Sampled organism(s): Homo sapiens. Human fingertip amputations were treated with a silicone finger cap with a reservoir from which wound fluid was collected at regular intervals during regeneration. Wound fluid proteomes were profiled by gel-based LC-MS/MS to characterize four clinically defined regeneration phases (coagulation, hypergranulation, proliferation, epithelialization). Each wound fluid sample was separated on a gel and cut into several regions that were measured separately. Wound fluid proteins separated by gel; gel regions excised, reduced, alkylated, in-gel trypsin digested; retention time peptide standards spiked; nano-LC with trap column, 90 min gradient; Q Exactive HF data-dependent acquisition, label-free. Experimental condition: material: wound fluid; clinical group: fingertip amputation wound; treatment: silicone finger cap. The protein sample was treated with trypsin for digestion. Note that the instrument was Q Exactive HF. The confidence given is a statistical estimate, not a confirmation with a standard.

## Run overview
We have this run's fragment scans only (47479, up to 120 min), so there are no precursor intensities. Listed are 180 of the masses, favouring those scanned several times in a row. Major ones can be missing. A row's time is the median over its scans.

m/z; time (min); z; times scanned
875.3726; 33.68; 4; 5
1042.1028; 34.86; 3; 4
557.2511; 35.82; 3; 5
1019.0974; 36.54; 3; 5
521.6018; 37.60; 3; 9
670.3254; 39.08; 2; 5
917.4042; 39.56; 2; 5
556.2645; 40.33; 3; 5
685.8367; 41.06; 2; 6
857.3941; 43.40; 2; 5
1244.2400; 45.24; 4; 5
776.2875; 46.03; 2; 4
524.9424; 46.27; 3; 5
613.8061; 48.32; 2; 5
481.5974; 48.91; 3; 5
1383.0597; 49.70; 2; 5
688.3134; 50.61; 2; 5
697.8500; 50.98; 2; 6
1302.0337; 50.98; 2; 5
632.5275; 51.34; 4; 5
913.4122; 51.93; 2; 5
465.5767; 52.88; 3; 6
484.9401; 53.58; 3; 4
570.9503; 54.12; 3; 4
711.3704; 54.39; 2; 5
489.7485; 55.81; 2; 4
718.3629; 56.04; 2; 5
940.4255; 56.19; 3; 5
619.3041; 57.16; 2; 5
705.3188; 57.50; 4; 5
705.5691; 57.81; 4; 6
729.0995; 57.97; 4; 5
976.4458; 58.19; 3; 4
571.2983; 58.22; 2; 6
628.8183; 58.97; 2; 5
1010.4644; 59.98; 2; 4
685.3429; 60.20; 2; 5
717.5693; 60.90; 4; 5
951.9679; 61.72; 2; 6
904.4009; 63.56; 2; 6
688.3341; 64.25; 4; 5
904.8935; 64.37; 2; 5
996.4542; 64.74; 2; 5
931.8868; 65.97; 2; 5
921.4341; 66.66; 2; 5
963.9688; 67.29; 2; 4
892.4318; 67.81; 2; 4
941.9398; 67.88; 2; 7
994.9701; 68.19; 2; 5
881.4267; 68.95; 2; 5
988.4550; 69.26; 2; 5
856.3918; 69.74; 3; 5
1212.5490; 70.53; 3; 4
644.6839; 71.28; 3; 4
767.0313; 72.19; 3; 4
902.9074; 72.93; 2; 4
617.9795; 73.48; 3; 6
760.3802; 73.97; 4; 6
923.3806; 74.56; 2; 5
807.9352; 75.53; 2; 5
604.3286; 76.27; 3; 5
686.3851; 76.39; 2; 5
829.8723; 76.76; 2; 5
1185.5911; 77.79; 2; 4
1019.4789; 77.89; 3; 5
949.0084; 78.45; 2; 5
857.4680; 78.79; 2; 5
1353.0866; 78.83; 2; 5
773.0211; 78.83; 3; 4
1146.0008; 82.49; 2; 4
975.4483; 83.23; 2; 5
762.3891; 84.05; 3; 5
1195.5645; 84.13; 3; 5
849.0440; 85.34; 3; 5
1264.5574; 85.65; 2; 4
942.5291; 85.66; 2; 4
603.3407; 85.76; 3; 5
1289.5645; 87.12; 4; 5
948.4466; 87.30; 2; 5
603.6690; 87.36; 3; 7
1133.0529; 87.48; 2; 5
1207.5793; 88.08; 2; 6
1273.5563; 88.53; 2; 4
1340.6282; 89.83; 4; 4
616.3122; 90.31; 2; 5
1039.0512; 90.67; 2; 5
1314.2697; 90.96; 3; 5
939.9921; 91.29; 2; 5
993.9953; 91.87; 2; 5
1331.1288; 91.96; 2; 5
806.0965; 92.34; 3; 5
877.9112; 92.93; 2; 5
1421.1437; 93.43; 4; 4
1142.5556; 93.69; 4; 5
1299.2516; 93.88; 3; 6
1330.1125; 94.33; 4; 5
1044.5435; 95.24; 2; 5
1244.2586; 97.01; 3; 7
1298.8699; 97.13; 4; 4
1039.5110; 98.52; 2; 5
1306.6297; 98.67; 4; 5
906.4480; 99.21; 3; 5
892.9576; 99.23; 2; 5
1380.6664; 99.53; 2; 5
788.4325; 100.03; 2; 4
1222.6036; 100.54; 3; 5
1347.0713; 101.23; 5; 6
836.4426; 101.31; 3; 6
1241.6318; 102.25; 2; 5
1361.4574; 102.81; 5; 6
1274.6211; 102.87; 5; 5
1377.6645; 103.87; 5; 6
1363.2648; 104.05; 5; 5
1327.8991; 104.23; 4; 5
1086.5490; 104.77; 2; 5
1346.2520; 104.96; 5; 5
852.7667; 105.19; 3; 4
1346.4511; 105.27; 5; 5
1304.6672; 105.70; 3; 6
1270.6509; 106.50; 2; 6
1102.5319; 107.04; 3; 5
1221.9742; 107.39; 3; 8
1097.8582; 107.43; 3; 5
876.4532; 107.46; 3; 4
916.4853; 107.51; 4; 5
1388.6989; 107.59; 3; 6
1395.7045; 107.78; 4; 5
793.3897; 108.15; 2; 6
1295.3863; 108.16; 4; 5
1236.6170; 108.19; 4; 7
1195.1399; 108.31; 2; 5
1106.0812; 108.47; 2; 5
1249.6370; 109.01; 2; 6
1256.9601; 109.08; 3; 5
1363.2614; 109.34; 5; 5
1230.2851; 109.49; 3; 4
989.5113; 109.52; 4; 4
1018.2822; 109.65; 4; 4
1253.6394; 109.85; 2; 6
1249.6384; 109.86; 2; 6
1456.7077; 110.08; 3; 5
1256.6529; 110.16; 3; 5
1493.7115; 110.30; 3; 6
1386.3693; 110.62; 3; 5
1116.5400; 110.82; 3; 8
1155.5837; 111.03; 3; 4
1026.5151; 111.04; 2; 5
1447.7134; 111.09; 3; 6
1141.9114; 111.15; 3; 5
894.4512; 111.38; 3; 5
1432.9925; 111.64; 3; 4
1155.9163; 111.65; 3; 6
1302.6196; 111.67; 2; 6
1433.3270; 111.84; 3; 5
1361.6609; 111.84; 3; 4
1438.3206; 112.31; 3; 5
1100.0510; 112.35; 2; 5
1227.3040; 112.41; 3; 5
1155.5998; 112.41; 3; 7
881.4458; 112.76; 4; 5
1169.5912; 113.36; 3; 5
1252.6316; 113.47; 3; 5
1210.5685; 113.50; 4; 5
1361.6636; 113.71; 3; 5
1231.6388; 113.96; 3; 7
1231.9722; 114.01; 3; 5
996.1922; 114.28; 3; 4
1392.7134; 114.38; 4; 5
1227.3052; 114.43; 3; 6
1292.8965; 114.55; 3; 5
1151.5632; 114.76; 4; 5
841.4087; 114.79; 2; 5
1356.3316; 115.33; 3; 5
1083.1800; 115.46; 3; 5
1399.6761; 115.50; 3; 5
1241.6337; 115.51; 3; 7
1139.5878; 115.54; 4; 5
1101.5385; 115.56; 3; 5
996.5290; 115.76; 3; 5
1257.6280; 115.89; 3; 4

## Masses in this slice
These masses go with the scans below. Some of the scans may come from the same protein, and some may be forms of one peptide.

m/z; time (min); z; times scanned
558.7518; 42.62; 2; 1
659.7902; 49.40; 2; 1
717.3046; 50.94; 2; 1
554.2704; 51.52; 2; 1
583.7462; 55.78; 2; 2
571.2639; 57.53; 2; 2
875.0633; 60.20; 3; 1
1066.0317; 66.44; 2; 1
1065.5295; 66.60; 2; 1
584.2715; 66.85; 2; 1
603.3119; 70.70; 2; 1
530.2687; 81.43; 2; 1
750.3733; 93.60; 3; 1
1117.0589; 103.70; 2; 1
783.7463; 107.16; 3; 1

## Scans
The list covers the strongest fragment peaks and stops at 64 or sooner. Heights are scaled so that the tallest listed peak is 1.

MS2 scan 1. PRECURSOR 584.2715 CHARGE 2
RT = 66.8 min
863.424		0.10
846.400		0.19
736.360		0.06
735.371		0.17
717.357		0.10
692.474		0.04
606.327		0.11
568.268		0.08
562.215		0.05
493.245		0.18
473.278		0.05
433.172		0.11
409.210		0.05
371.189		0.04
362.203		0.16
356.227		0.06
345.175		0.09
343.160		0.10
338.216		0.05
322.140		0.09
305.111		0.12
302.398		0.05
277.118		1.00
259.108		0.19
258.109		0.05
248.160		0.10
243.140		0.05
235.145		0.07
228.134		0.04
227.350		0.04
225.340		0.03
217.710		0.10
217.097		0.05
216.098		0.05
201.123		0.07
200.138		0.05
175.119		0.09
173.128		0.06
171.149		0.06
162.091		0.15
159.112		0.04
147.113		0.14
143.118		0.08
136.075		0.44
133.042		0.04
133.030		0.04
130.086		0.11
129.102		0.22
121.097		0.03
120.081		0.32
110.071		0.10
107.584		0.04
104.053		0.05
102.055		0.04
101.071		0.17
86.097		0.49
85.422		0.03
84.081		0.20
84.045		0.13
Marked peaks: 84.045 [imm(E-H2O)], 84.081 [imm(K-NH3)], 86.097 [imm(L/I)], 101.071 [imm(Q)], 102.055 [imm(E)], 104.053 [imm(M)], 129.102 [y1-H2O], 130.086 [y1-NH3], 136.075 [imm(Y)], 147.113 [y1], 216.098 [int. NT], 248.160 [y2], 258.109 [int. QE], 277.118 [a2], 305.111 [b2], 345.175 [y3-NH3], 362.203 [y3], 433.172 [b3], 493.245 [y4], 562.215 [b4], 606.327 [y5], 717.357 [y6-H2O], 735.371 [y6], 846.400 [y7-NH3], 863.424 [y7]
Possible peptides:
1) (+26.02)-DYQELMNTK (fairly confident)
From: Keratin, type II cytoskeletal 1 (KRT1, P04264) (or a close relative)

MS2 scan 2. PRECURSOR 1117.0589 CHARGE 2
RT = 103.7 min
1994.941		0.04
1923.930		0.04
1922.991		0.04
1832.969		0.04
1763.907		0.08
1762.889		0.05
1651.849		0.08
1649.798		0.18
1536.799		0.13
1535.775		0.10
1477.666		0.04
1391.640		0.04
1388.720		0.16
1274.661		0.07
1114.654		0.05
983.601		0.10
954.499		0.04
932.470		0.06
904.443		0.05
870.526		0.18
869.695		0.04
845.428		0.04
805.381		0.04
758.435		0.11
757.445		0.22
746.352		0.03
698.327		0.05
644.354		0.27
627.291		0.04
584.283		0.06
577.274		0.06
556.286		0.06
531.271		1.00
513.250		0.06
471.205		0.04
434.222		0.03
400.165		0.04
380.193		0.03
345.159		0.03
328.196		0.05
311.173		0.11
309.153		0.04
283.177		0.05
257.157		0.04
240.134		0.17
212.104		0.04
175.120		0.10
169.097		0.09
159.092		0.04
Marked peaks: 169.097 [b2], 175.120 [y1], 240.134 [b3], 283.177 [a4], 311.173 [b4], 345.159 [int. AC(+57.02)L], 400.165 [int. PAAC(+57.02)], 434.222 [y3], 471.205 [b5], 513.250 [int. PAAC(+57.02)L], 531.271 [y4], 584.283 [b6], 627.291 [int. PAAC(+57.02)LN], 644.354 [y5], 698.327 [b7], 757.445 [y6], 870.526 [y7], 983.601 [y8], 1114.654 [y9], 1274.661 [y10], 1388.720 [y11], 1535.775 [y12], 1762.889 [y14], 1763.907 [y14+i]
Possible peptides:
1) APAAC(+57.02)LNFNC(+57.02)MLILLPVC(+57.02)R (confident)
From: NADPH oxidase 2 (CYBB, P04839)

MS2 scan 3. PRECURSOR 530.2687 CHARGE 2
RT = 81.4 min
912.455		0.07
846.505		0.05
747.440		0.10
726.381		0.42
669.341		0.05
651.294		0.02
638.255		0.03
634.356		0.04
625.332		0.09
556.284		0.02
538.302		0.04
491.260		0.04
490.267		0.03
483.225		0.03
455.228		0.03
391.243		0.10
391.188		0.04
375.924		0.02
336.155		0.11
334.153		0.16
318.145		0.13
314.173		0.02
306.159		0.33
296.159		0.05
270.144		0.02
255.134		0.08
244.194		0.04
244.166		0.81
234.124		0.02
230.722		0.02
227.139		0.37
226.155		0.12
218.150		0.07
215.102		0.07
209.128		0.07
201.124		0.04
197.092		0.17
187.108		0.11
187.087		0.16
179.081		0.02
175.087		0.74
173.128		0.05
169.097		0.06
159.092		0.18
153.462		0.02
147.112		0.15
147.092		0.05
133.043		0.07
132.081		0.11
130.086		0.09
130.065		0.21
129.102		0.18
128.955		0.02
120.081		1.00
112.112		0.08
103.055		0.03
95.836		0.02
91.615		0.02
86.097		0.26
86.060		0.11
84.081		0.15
Marked peaks: 84.081 [imm(K-NH3)], 120.081 [imm(F)], 129.102 [y1-H2O], 130.086 [y1-NH3], 147.112 [y1], 159.092 [imm(W)], 226.155 [y2-H2O], 227.139 [y2-NH3], 244.166 [y2], 306.159 [a2], 318.145 [int. TSF-H2O], 334.153 [b2], 336.155 [int. TSF], 483.225 [int. TSFF], 538.302 [y4], 625.332 [y5], 651.294 [b5-H2O], 726.381 [y6], 912.455 [y7]
Possible peptides:
1) FWTSFFPK (confident)
From: Cholinesterase (BCHE, P06276)

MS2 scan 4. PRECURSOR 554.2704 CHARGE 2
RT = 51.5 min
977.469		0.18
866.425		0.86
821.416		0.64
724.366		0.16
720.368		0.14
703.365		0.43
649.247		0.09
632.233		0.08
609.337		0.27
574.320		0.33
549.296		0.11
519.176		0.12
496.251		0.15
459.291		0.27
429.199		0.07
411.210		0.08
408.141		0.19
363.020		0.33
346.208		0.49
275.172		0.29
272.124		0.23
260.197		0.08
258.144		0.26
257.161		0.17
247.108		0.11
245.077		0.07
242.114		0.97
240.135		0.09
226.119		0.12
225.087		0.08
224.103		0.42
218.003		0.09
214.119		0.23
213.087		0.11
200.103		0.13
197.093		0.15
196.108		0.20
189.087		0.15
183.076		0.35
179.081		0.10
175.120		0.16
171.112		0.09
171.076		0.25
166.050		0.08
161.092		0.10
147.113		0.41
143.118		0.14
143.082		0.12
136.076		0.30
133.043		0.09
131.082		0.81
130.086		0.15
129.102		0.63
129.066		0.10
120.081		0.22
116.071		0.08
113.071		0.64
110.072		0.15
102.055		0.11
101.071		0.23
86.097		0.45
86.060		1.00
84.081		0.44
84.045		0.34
Marked peaks: 84.045 [imm(E-H2O)], 84.081 [imm(K-NH3)], 86.060 [a1], 86.097 [imm(L/I)], 101.071 [imm(Q)], 102.055 [imm(E)], 129.102 [y1-H2O], 130.086 [y1-NH3], 136.076 [imm(Y)], 147.113 [y1], 200.103 [int. AQ], 214.119 [a2], 224.103 [b2-H2O], 225.087 [b2-NH3], 242.114 [b2], 245.077 [int. ED], 257.161 [y2-H2O], 258.144 [y2-NH3], 275.172 [y2], 346.208 [y3], 408.141 [int. YED], 429.199 [int. EDIA], 459.291 [y4], 574.320 [y5], 649.247 [b5], 703.365 [y6], 866.425 [y7]
Possible peptides:
1) (+42.01)-AQYEDIAQK (fairly confident)
From: Keratin, type II cytoskeletal 1 (KRT1, P04264) (or a close relative)

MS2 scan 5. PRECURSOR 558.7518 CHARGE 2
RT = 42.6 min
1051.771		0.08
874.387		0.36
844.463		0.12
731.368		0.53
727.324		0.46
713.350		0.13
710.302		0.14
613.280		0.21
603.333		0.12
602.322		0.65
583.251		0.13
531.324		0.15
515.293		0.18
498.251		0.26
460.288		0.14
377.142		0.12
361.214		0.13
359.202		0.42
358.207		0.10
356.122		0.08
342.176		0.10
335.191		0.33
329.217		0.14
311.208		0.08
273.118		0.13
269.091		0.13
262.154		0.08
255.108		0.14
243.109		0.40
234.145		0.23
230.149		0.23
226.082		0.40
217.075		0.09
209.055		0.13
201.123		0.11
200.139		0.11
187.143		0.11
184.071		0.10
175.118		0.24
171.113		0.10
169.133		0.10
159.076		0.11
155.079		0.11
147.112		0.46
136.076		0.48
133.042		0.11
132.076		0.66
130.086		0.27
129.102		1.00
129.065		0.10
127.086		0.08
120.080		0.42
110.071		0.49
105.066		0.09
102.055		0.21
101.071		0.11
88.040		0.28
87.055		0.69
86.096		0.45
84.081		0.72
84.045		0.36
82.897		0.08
Marked peaks: 84.045 [imm(Q-NH3)], 84.081 [imm(K-NH3)], 87.055 [a1], 88.040 [imm(D)], 101.071 [imm(Q)], 120.080 [imm(F)], 129.102 [y1-H2O], 130.086 [y1-NH3], 136.076 [imm(Y)], 147.112 [y1], 226.082 [b2-NH3], 234.145 [y2], 243.109 [b2], 335.191 [y3], 377.142 [int. FND], 498.251 [y4], 613.280 [y5], 710.302 [y6-NH3], 727.324 [y6], 874.387 [y7]
Possible peptides:
1) NQFNDYTSK (confident)
From: Cholinesterase (BCHE, P06276)

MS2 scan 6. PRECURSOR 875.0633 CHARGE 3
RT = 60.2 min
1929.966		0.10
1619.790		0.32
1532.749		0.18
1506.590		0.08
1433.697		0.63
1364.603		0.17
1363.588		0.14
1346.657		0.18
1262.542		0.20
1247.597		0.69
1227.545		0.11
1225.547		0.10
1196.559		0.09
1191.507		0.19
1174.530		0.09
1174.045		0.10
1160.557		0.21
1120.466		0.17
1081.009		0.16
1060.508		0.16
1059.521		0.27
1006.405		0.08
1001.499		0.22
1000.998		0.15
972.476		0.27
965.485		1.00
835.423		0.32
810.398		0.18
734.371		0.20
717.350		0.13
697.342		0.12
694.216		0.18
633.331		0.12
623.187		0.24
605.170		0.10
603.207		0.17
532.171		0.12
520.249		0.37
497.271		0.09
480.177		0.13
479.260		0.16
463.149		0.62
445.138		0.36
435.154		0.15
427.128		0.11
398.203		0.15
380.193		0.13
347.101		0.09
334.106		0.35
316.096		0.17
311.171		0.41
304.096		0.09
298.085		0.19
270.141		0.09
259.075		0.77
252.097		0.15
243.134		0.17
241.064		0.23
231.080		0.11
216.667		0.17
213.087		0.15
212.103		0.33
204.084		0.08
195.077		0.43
Marked peaks: 212.103 [int. PN], 213.087 [b2-CH4SO], 259.075 [b2-H2O], 311.171 [int. PNV], 316.096 [b3-H2O], 334.106 [b3], 347.101 [int. GEC(+57.02)], 398.203 [int. PNVS], 435.154 [a4], 445.138 [b4-H2O], 463.149 [b4], 497.271 [int. PNVSV], 520.249 [y6], 605.170 [b5-H2O], 623.187 [b5], 633.331 [y7], 694.216 [b6], 717.350 [y15²⁺], 734.371 [y8], 810.398 [y17²⁺], 835.423 [y9], 965.485 [y20²⁺], 972.476 [y10], 1000.998 [y21²⁺], 1001.499 [y21²⁺+i], 1059.521 [y11], 1081.009 [y22²⁺], 1160.557 [y12], 1174.045 [y24²⁺], 1247.597 [y13], 1346.657 [y14], 1433.697 [y15], 1532.749 [y16], 1619.790 [y17], 1929.966 [y20]
Possible peptides:
1) (+42.01)-M(+15.99)SGEC(+57.02)APNVSVSVSTSHTTISGGGSR (fairly confident)
From: Keratin, type II cytoskeletal 1 (KRT1, P04264) (or a close relative)

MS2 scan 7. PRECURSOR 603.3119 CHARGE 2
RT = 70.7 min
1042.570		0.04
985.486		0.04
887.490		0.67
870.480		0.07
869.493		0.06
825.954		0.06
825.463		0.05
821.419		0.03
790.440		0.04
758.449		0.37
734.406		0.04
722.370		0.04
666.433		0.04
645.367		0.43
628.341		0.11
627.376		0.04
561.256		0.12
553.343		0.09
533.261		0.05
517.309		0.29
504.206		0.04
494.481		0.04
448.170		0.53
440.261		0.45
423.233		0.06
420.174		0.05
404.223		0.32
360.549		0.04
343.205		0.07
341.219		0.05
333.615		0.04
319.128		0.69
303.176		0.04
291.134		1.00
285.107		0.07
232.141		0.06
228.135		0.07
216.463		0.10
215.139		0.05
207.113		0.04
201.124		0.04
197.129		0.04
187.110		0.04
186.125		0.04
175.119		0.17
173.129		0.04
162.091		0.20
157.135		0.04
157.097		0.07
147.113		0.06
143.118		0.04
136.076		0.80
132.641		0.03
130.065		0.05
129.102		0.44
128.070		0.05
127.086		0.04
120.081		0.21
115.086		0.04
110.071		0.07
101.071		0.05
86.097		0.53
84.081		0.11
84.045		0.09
Marked peaks: 84.045 [imm(E-H2O)], 86.097 [imm(L/I)], 101.071 [imm(Q)], 136.076 [imm(Y)], 162.091 [a1], 175.119 [y1], 197.129 [int. IT-H2O], 215.139 [int. IT], 232.141 [y2], 291.134 [a2], 303.176 [y3], 319.128 [b2], 404.223 [y4], 420.174 [a3], 448.170 [b3], 517.309 [y5], 533.261 [a4], 561.256 [b4], 628.341 [y6-NH3], 645.367 [y6], 758.449 [y7], 887.490 [y8]
Possible peptides:
1) (+26.02)-YEELQITAGR (fairly confident)
From: Keratin, type II cytoskeletal 1 (KRT1, P04264) (or a close relative)

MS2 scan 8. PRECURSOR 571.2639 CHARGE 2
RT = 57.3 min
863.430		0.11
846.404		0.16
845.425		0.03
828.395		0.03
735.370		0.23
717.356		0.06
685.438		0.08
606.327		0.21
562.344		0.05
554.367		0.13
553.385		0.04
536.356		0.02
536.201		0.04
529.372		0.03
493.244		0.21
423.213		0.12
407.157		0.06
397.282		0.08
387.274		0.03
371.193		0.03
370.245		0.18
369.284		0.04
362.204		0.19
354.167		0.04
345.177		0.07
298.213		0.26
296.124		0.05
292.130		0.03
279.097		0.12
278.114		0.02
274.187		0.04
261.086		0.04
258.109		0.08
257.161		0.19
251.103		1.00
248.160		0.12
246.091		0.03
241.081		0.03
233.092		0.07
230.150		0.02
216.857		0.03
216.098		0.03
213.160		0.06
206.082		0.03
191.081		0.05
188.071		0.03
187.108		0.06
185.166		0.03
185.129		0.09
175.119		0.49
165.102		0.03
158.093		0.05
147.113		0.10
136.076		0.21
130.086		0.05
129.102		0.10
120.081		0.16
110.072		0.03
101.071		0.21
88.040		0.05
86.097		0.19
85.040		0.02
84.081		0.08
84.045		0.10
Against scan 1, this peptide measures about 26.02 Da lighter. Recurring here: that scan's y1, y2, y3, y4, y5, y6 and y7. Moved by the same mass: that scan's b2 to 279.097, b3 to 407.157, b4 to 536.201.
Marked peaks: 84.045 [imm(E-H2O)], 84.081 [imm(K-NH3)], 86.097 [imm(L/I)], 88.040 [a1], 101.071 [imm(Q)], 129.102 [y1-H2O], 130.086 [y1-NH3], 136.076 [imm(Y)], 147.113 [y1], 216.098 [int. NT], 230.150 [y2-H2O], 246.091 [int. MN], 248.160 [y2], 251.103 [a2], 258.109 [int. QE], 261.086 [b2-H2O], 279.097 [b2], 292.130 [int. YQ], 345.177 [y3-NH3], 362.204 [y3], 371.193 [int. QEL], 407.157 [b3], 423.213 [y7-H2O²⁺], 493.244 [y4], 536.201 [b4], 606.327 [y5], 717.356 [y6-H2O], 735.370 [y6], 845.425 [y7-H2O], 846.404 [y7-NH3], 863.430 [y7]
Possible peptides:
1) DYQELMNTK (confident)
From: Keratin, type II cytoskeletal 1 (KRT1, P04264) (or a close relative)

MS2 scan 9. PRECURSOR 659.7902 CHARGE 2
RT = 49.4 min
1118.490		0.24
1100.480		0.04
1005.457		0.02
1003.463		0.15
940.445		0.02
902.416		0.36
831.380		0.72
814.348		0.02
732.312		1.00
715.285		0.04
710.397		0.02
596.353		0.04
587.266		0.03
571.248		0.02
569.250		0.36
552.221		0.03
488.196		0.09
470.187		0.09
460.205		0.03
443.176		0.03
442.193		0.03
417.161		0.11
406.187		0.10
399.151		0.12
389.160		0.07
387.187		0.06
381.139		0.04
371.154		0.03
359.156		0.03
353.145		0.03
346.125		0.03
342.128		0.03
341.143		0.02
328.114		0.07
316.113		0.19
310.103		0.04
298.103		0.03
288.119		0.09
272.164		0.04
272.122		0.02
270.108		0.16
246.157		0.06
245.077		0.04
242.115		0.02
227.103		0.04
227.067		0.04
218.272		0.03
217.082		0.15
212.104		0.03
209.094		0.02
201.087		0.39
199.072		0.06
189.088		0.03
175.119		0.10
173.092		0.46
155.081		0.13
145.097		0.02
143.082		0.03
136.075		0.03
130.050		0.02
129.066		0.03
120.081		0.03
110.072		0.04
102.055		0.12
Marked peaks: 102.055 [imm(E)], 136.075 [imm(Y)], 173.092 [a2], 175.119 [y1], 189.088 [int. DT-CO], 199.072 [int. DT-H2O], 201.087 [b2], 217.082 [int. DT], 227.067 [int. ED-H2O], 245.077 [int. ED], 246.157 [y2], 288.119 [a3], 298.103 [b3-H2O], 316.113 [b3], 328.114 [int. EDT-H2O], 346.125 [int. EDT], 387.187 [int. DTAV], 389.160 [y3-NH3], 399.151 [b4-H2O], 406.187 [y3], 417.161 [b4], 460.205 [a5], 470.187 [b5-H2O], 488.196 [b5], 552.221 [y4-NH3], 569.250 [y4], 587.266 [b6], 715.285 [y5-NH3], 732.312 [y5], 814.348 [y6-NH3], 831.380 [y6], 902.416 [y7], 1003.463 [y8], 1100.480 [y9-H2O], 1118.490 [y9]
Possible peptides:
1) AEDTAVYYC(+57.02)AR (confident)
From: Immunoglobulin alpha-2 heavy chain (P0DOX2) (or a close relative)

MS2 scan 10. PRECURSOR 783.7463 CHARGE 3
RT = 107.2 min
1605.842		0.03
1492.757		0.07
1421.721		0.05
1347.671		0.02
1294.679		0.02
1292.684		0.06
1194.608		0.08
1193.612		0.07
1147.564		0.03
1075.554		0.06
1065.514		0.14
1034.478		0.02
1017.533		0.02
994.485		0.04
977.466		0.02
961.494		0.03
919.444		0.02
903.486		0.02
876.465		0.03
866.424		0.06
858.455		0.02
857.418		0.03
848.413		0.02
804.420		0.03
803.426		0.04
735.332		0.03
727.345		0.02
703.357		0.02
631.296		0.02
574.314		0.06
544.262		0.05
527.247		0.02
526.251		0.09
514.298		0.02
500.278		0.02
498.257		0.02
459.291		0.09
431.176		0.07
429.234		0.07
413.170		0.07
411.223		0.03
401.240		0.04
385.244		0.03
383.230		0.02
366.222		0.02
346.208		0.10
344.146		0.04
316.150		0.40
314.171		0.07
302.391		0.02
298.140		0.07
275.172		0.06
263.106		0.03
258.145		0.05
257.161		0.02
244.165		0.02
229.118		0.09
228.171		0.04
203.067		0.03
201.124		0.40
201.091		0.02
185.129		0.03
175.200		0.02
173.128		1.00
Compared with scan 4, this peptide measures about 1241.69 Da heavier. The peaks in common include that scan's y2, y3, y4, y5, y6 and y7.
Marked peaks: 173.128 [a2], 185.129 [int. IA], 201.124 [b2], 203.067 [int. DS], 228.171 [int. VK], 229.118 [int. LD], 257.161 [y2-H2O], 258.145 [y2-NH3], 275.172 [y2], 298.140 [b3-H2O], 314.171 [int. IAE], 316.150 [b3], 344.146 [int. DLD], 346.208 [y3], 385.244 [int. SIIA], 401.240 [a4], 411.223 [b4-H2O], 429.234 [b4], 431.176 [int. DLDS], 459.291 [y4], 526.251 [b5-H2O], 544.262 [b5], 574.314 [y5], 631.296 [b6], 703.357 [y6], 803.426 [y14²⁺], 848.413 [y7-H2O], 866.424 [y7], 903.486 [y16²⁺], 977.466 [y8-NH3], 994.485 [y8], 1017.533 [y18²⁺], 1065.514 [y9], 1193.612 [y10], 1194.608 [y10+i], 1292.684 [y11], 1421.721 [y12], 1492.757 [y13], 1605.842 [y14]
Possible peptides:
1) SLDLDSIIAEVKAQYEDIAQK (confident)
From: Keratin, type II cytoskeletal 1 (KRT1, P04264) (or a close relative)

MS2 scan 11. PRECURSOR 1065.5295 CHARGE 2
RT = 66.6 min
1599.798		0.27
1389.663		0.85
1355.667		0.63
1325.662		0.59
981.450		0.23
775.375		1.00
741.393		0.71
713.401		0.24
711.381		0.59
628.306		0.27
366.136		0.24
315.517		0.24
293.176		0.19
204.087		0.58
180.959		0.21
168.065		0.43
Marked peaks: 628.306 [b5], 711.381 [y6-CH4SO], 713.401 [a6], 741.393 [b6], 775.375 [y6], 1325.662 [y12-CH4SO], 1355.667 [b12], 1389.663 [y12], 1599.798 [y14]
Possible peptides:
1) IKEC(+57.02)PIPQFAGNPPM(+15.99)TWK (tentative)
From: NADPH oxidase 2 (CYBB, P04839), if the peptide is right

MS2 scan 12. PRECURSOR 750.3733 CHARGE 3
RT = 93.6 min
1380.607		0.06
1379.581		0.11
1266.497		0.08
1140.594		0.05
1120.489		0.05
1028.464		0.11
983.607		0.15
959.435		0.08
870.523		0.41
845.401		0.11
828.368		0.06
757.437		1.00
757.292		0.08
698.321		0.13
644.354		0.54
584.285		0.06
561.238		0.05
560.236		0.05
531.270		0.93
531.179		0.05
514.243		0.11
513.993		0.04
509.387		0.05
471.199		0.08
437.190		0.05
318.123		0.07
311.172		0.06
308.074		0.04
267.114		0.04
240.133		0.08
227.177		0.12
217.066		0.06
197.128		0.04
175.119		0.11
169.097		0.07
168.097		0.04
Relative to scan 2, this peptide measures about 15.99 Da heavier. The peaks in common include scan 2's b6, b7, y1, y4, y5, y6, y7 and y8.
Marked peaks: 169.097 [b2], 175.119 [y1], 197.128 [int. PV], 227.177 [int. LI], 240.133 [b3], 308.074 [int. C(+57.02)M(+15.99)], 311.172 [b4], 318.123 [y2-NH3], 471.199 [b5], 514.243 [y4-NH3], 531.270 [y4], 584.285 [b6], 644.354 [y5], 698.321 [b7], 757.437 [y6], 828.368 [b8-NH3], 845.401 [b8], 870.523 [y7], 959.435 [b9], 983.607 [y8], 1266.497 [b11], 1379.581 [b12]
Possible peptides:
1) APAAC(+57.02)LNFNC(+57.02)M(+15.99)LILLPVC(+57.02)R (confident)
From: NADPH oxidase 2 (CYBB, P04839)

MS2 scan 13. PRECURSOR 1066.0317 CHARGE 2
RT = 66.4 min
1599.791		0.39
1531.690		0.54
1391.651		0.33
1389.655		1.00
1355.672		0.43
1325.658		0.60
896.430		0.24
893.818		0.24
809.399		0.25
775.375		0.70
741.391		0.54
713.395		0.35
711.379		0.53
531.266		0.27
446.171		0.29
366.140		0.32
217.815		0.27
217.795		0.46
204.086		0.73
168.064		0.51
Marked peaks: 711.379 [y6-CH4SO], 713.395 [a6], 741.391 [b6], 775.375 [y6], 1325.658 [y12-CH4SO], 1355.672 [b12], 1389.655 [y12], 1599.791 [y14]
Possible peptides:
1) IKEC(+57.02)PIPQFAGNPPM(+15.99)TWK picked at isotope +1 (tentative)
2) IKEC(+57.02)PIPQFAGNPPMTW(+15.99)K picked at isotope +1 (doubtful)
Same sequence; the site is what is uncertain.
From: NADPH oxidase 2 (CYBB, P04839), if the peptide is right

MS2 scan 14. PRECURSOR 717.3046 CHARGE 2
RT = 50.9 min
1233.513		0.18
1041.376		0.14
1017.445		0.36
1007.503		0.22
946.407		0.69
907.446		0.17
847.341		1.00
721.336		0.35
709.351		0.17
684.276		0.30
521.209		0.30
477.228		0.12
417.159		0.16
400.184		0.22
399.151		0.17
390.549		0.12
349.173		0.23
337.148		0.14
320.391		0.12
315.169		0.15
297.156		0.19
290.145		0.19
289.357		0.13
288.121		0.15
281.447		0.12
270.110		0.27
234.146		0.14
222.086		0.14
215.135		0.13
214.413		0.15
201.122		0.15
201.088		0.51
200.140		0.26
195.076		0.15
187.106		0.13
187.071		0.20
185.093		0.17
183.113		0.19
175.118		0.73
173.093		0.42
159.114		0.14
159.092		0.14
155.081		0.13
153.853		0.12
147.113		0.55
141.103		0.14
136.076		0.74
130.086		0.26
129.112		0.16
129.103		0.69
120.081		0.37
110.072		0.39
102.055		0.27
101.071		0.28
Relative to scan 9, this peptide measures about 115.03 Da heavier. Shared peaks include scan 9's b2 and b4. Shifted by that mass: scan 9's y1 to 290.145 (y2 here), y3 to 521.209 (y4 here), y4 to 684.276 (y5 here), y5 to 847.341 (y6 here), y6 to 946.407 (y7 here).
Marked peaks: 102.055 [imm(E)], 129.112 [imm(R)], 136.076 [imm(Y)], 173.093 [a2], 201.088 [b2], 288.121 [a3], 290.145 [y2], 399.151 [b4-H2O], 417.159 [b4], 521.209 [y4], 684.276 [y5], 847.341 [y6], 946.407 [y7], 1017.445 [y8], 1233.513 [y10]
Possible peptides:
1) AEDTAVYYC(+57.02)ARD (confident)
From: Immunoglobulin alpha-2 heavy chain (P0DOX2)

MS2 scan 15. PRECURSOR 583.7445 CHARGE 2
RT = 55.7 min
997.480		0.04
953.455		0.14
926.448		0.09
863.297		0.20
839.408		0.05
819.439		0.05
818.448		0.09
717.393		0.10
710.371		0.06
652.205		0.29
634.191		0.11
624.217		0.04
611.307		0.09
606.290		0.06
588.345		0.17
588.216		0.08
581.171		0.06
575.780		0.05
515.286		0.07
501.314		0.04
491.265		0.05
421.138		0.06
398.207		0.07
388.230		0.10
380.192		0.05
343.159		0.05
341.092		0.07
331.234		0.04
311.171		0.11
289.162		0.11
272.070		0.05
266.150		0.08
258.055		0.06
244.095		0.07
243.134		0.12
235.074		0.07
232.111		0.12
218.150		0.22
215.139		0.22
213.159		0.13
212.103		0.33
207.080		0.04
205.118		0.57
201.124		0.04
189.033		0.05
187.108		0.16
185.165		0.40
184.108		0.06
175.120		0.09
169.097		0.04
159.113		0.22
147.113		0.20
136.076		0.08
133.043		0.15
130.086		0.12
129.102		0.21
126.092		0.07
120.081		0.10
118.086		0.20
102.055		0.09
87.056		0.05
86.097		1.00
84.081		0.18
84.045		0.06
Marked peaks: 84.045 [imm(E-H2O)], 87.056 [imm(N)], 102.055 [imm(E)], 118.086 [y1], 133.043 [imm(C(cam))], 187.108 [y2-H2O], 205.118 [y2], 207.080 [a2], 235.074 [b2], 311.171 [int. PNV], 398.207 [int. PNVS], 421.138 [b4], 515.286 [y5], 581.171 [b5], 634.191 [b6-H2O], 652.205 [b6], 863.297 [b8]
Possible peptides:
1) M(+15.99)SGEC(+57.02)APNVSV (confident)
From: Keratin, type II cytoskeletal 1 (KRT1, P04264) (or a close relative)

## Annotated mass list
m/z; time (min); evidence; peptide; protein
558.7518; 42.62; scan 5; NQFNDYTSK; BCHE
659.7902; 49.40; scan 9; AEDTAVYYC(+57.02)AR; Immunoglobulin alpha-2 heavy chain (P0DOX2) (or a close relative)
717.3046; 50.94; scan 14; AEDTAVYYC(+57.02)ARD; Immunoglobulin alpha-2 heavy chain (P0DOX2)
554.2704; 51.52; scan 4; (+42.01)-AQYEDIAQK; KRT1 (or a close relative)
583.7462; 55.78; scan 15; M(+15.99)SGEC(+57.02)APNVSV; KRT1 (or a close relative)
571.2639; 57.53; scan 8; DYQELMNTK; KRT1 (or a close relative)
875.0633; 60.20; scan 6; (+42.01)-M(+15.99)SGEC(+57.02)APNVSVSVSTSHTTISGGGSR; KRT1 (or a close relative)
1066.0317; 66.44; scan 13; IKEC(+57.02)PIPQFAGNPPM(+15.99)TWK picked at isotope +1 (only a guess); CYBB, if the peptide is right
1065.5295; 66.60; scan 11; IKEC(+57.02)PIPQFAGNPPM(+15.99)TWK (uncertain); CYBB, if the peptide is right
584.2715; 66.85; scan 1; (+26.02)-DYQELMNTK; KRT1 (or a close relative)
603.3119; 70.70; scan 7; (+26.02)-YEELQITAGR; KRT1 (or a close relative)
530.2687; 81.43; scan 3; FWTSFFPK; BCHE
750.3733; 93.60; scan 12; APAAC(+57.02)LNFNC(+57.02)M(+15.99)LILLPVC(+57.02)R; CYBB
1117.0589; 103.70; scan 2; APAAC(+57.02)LNFNC(+57.02)MLILLPVC(+57.02)R; CYBB
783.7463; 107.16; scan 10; SLDLDSIIAEVKAQYEDIAQK; KRT1 (or a close relative)

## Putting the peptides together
- Scans 1, 4, 6, 7, 8, 10 and 15: 6 peptides of Keratin, type II cytoskeletal 1 (KRT1, P04264). These scans cover residues 344-364, 377-386, 464-472 and 493-518 of its 644 residues. 1 of the peptides could also come from a close relative.
- Scans 3 and 5: 2 peptides of Cholinesterase (BCHE, P06276). These scans cover residues 549-556 and 587-595 of its 602 residues.
- Scans 9 and 14: 2 peptides of Immunoglobulin alpha-2 heavy chain (P0DOX2). These scans cover residues 87-98 of its 455 residues. 1 of the peptides could also come from a close relative.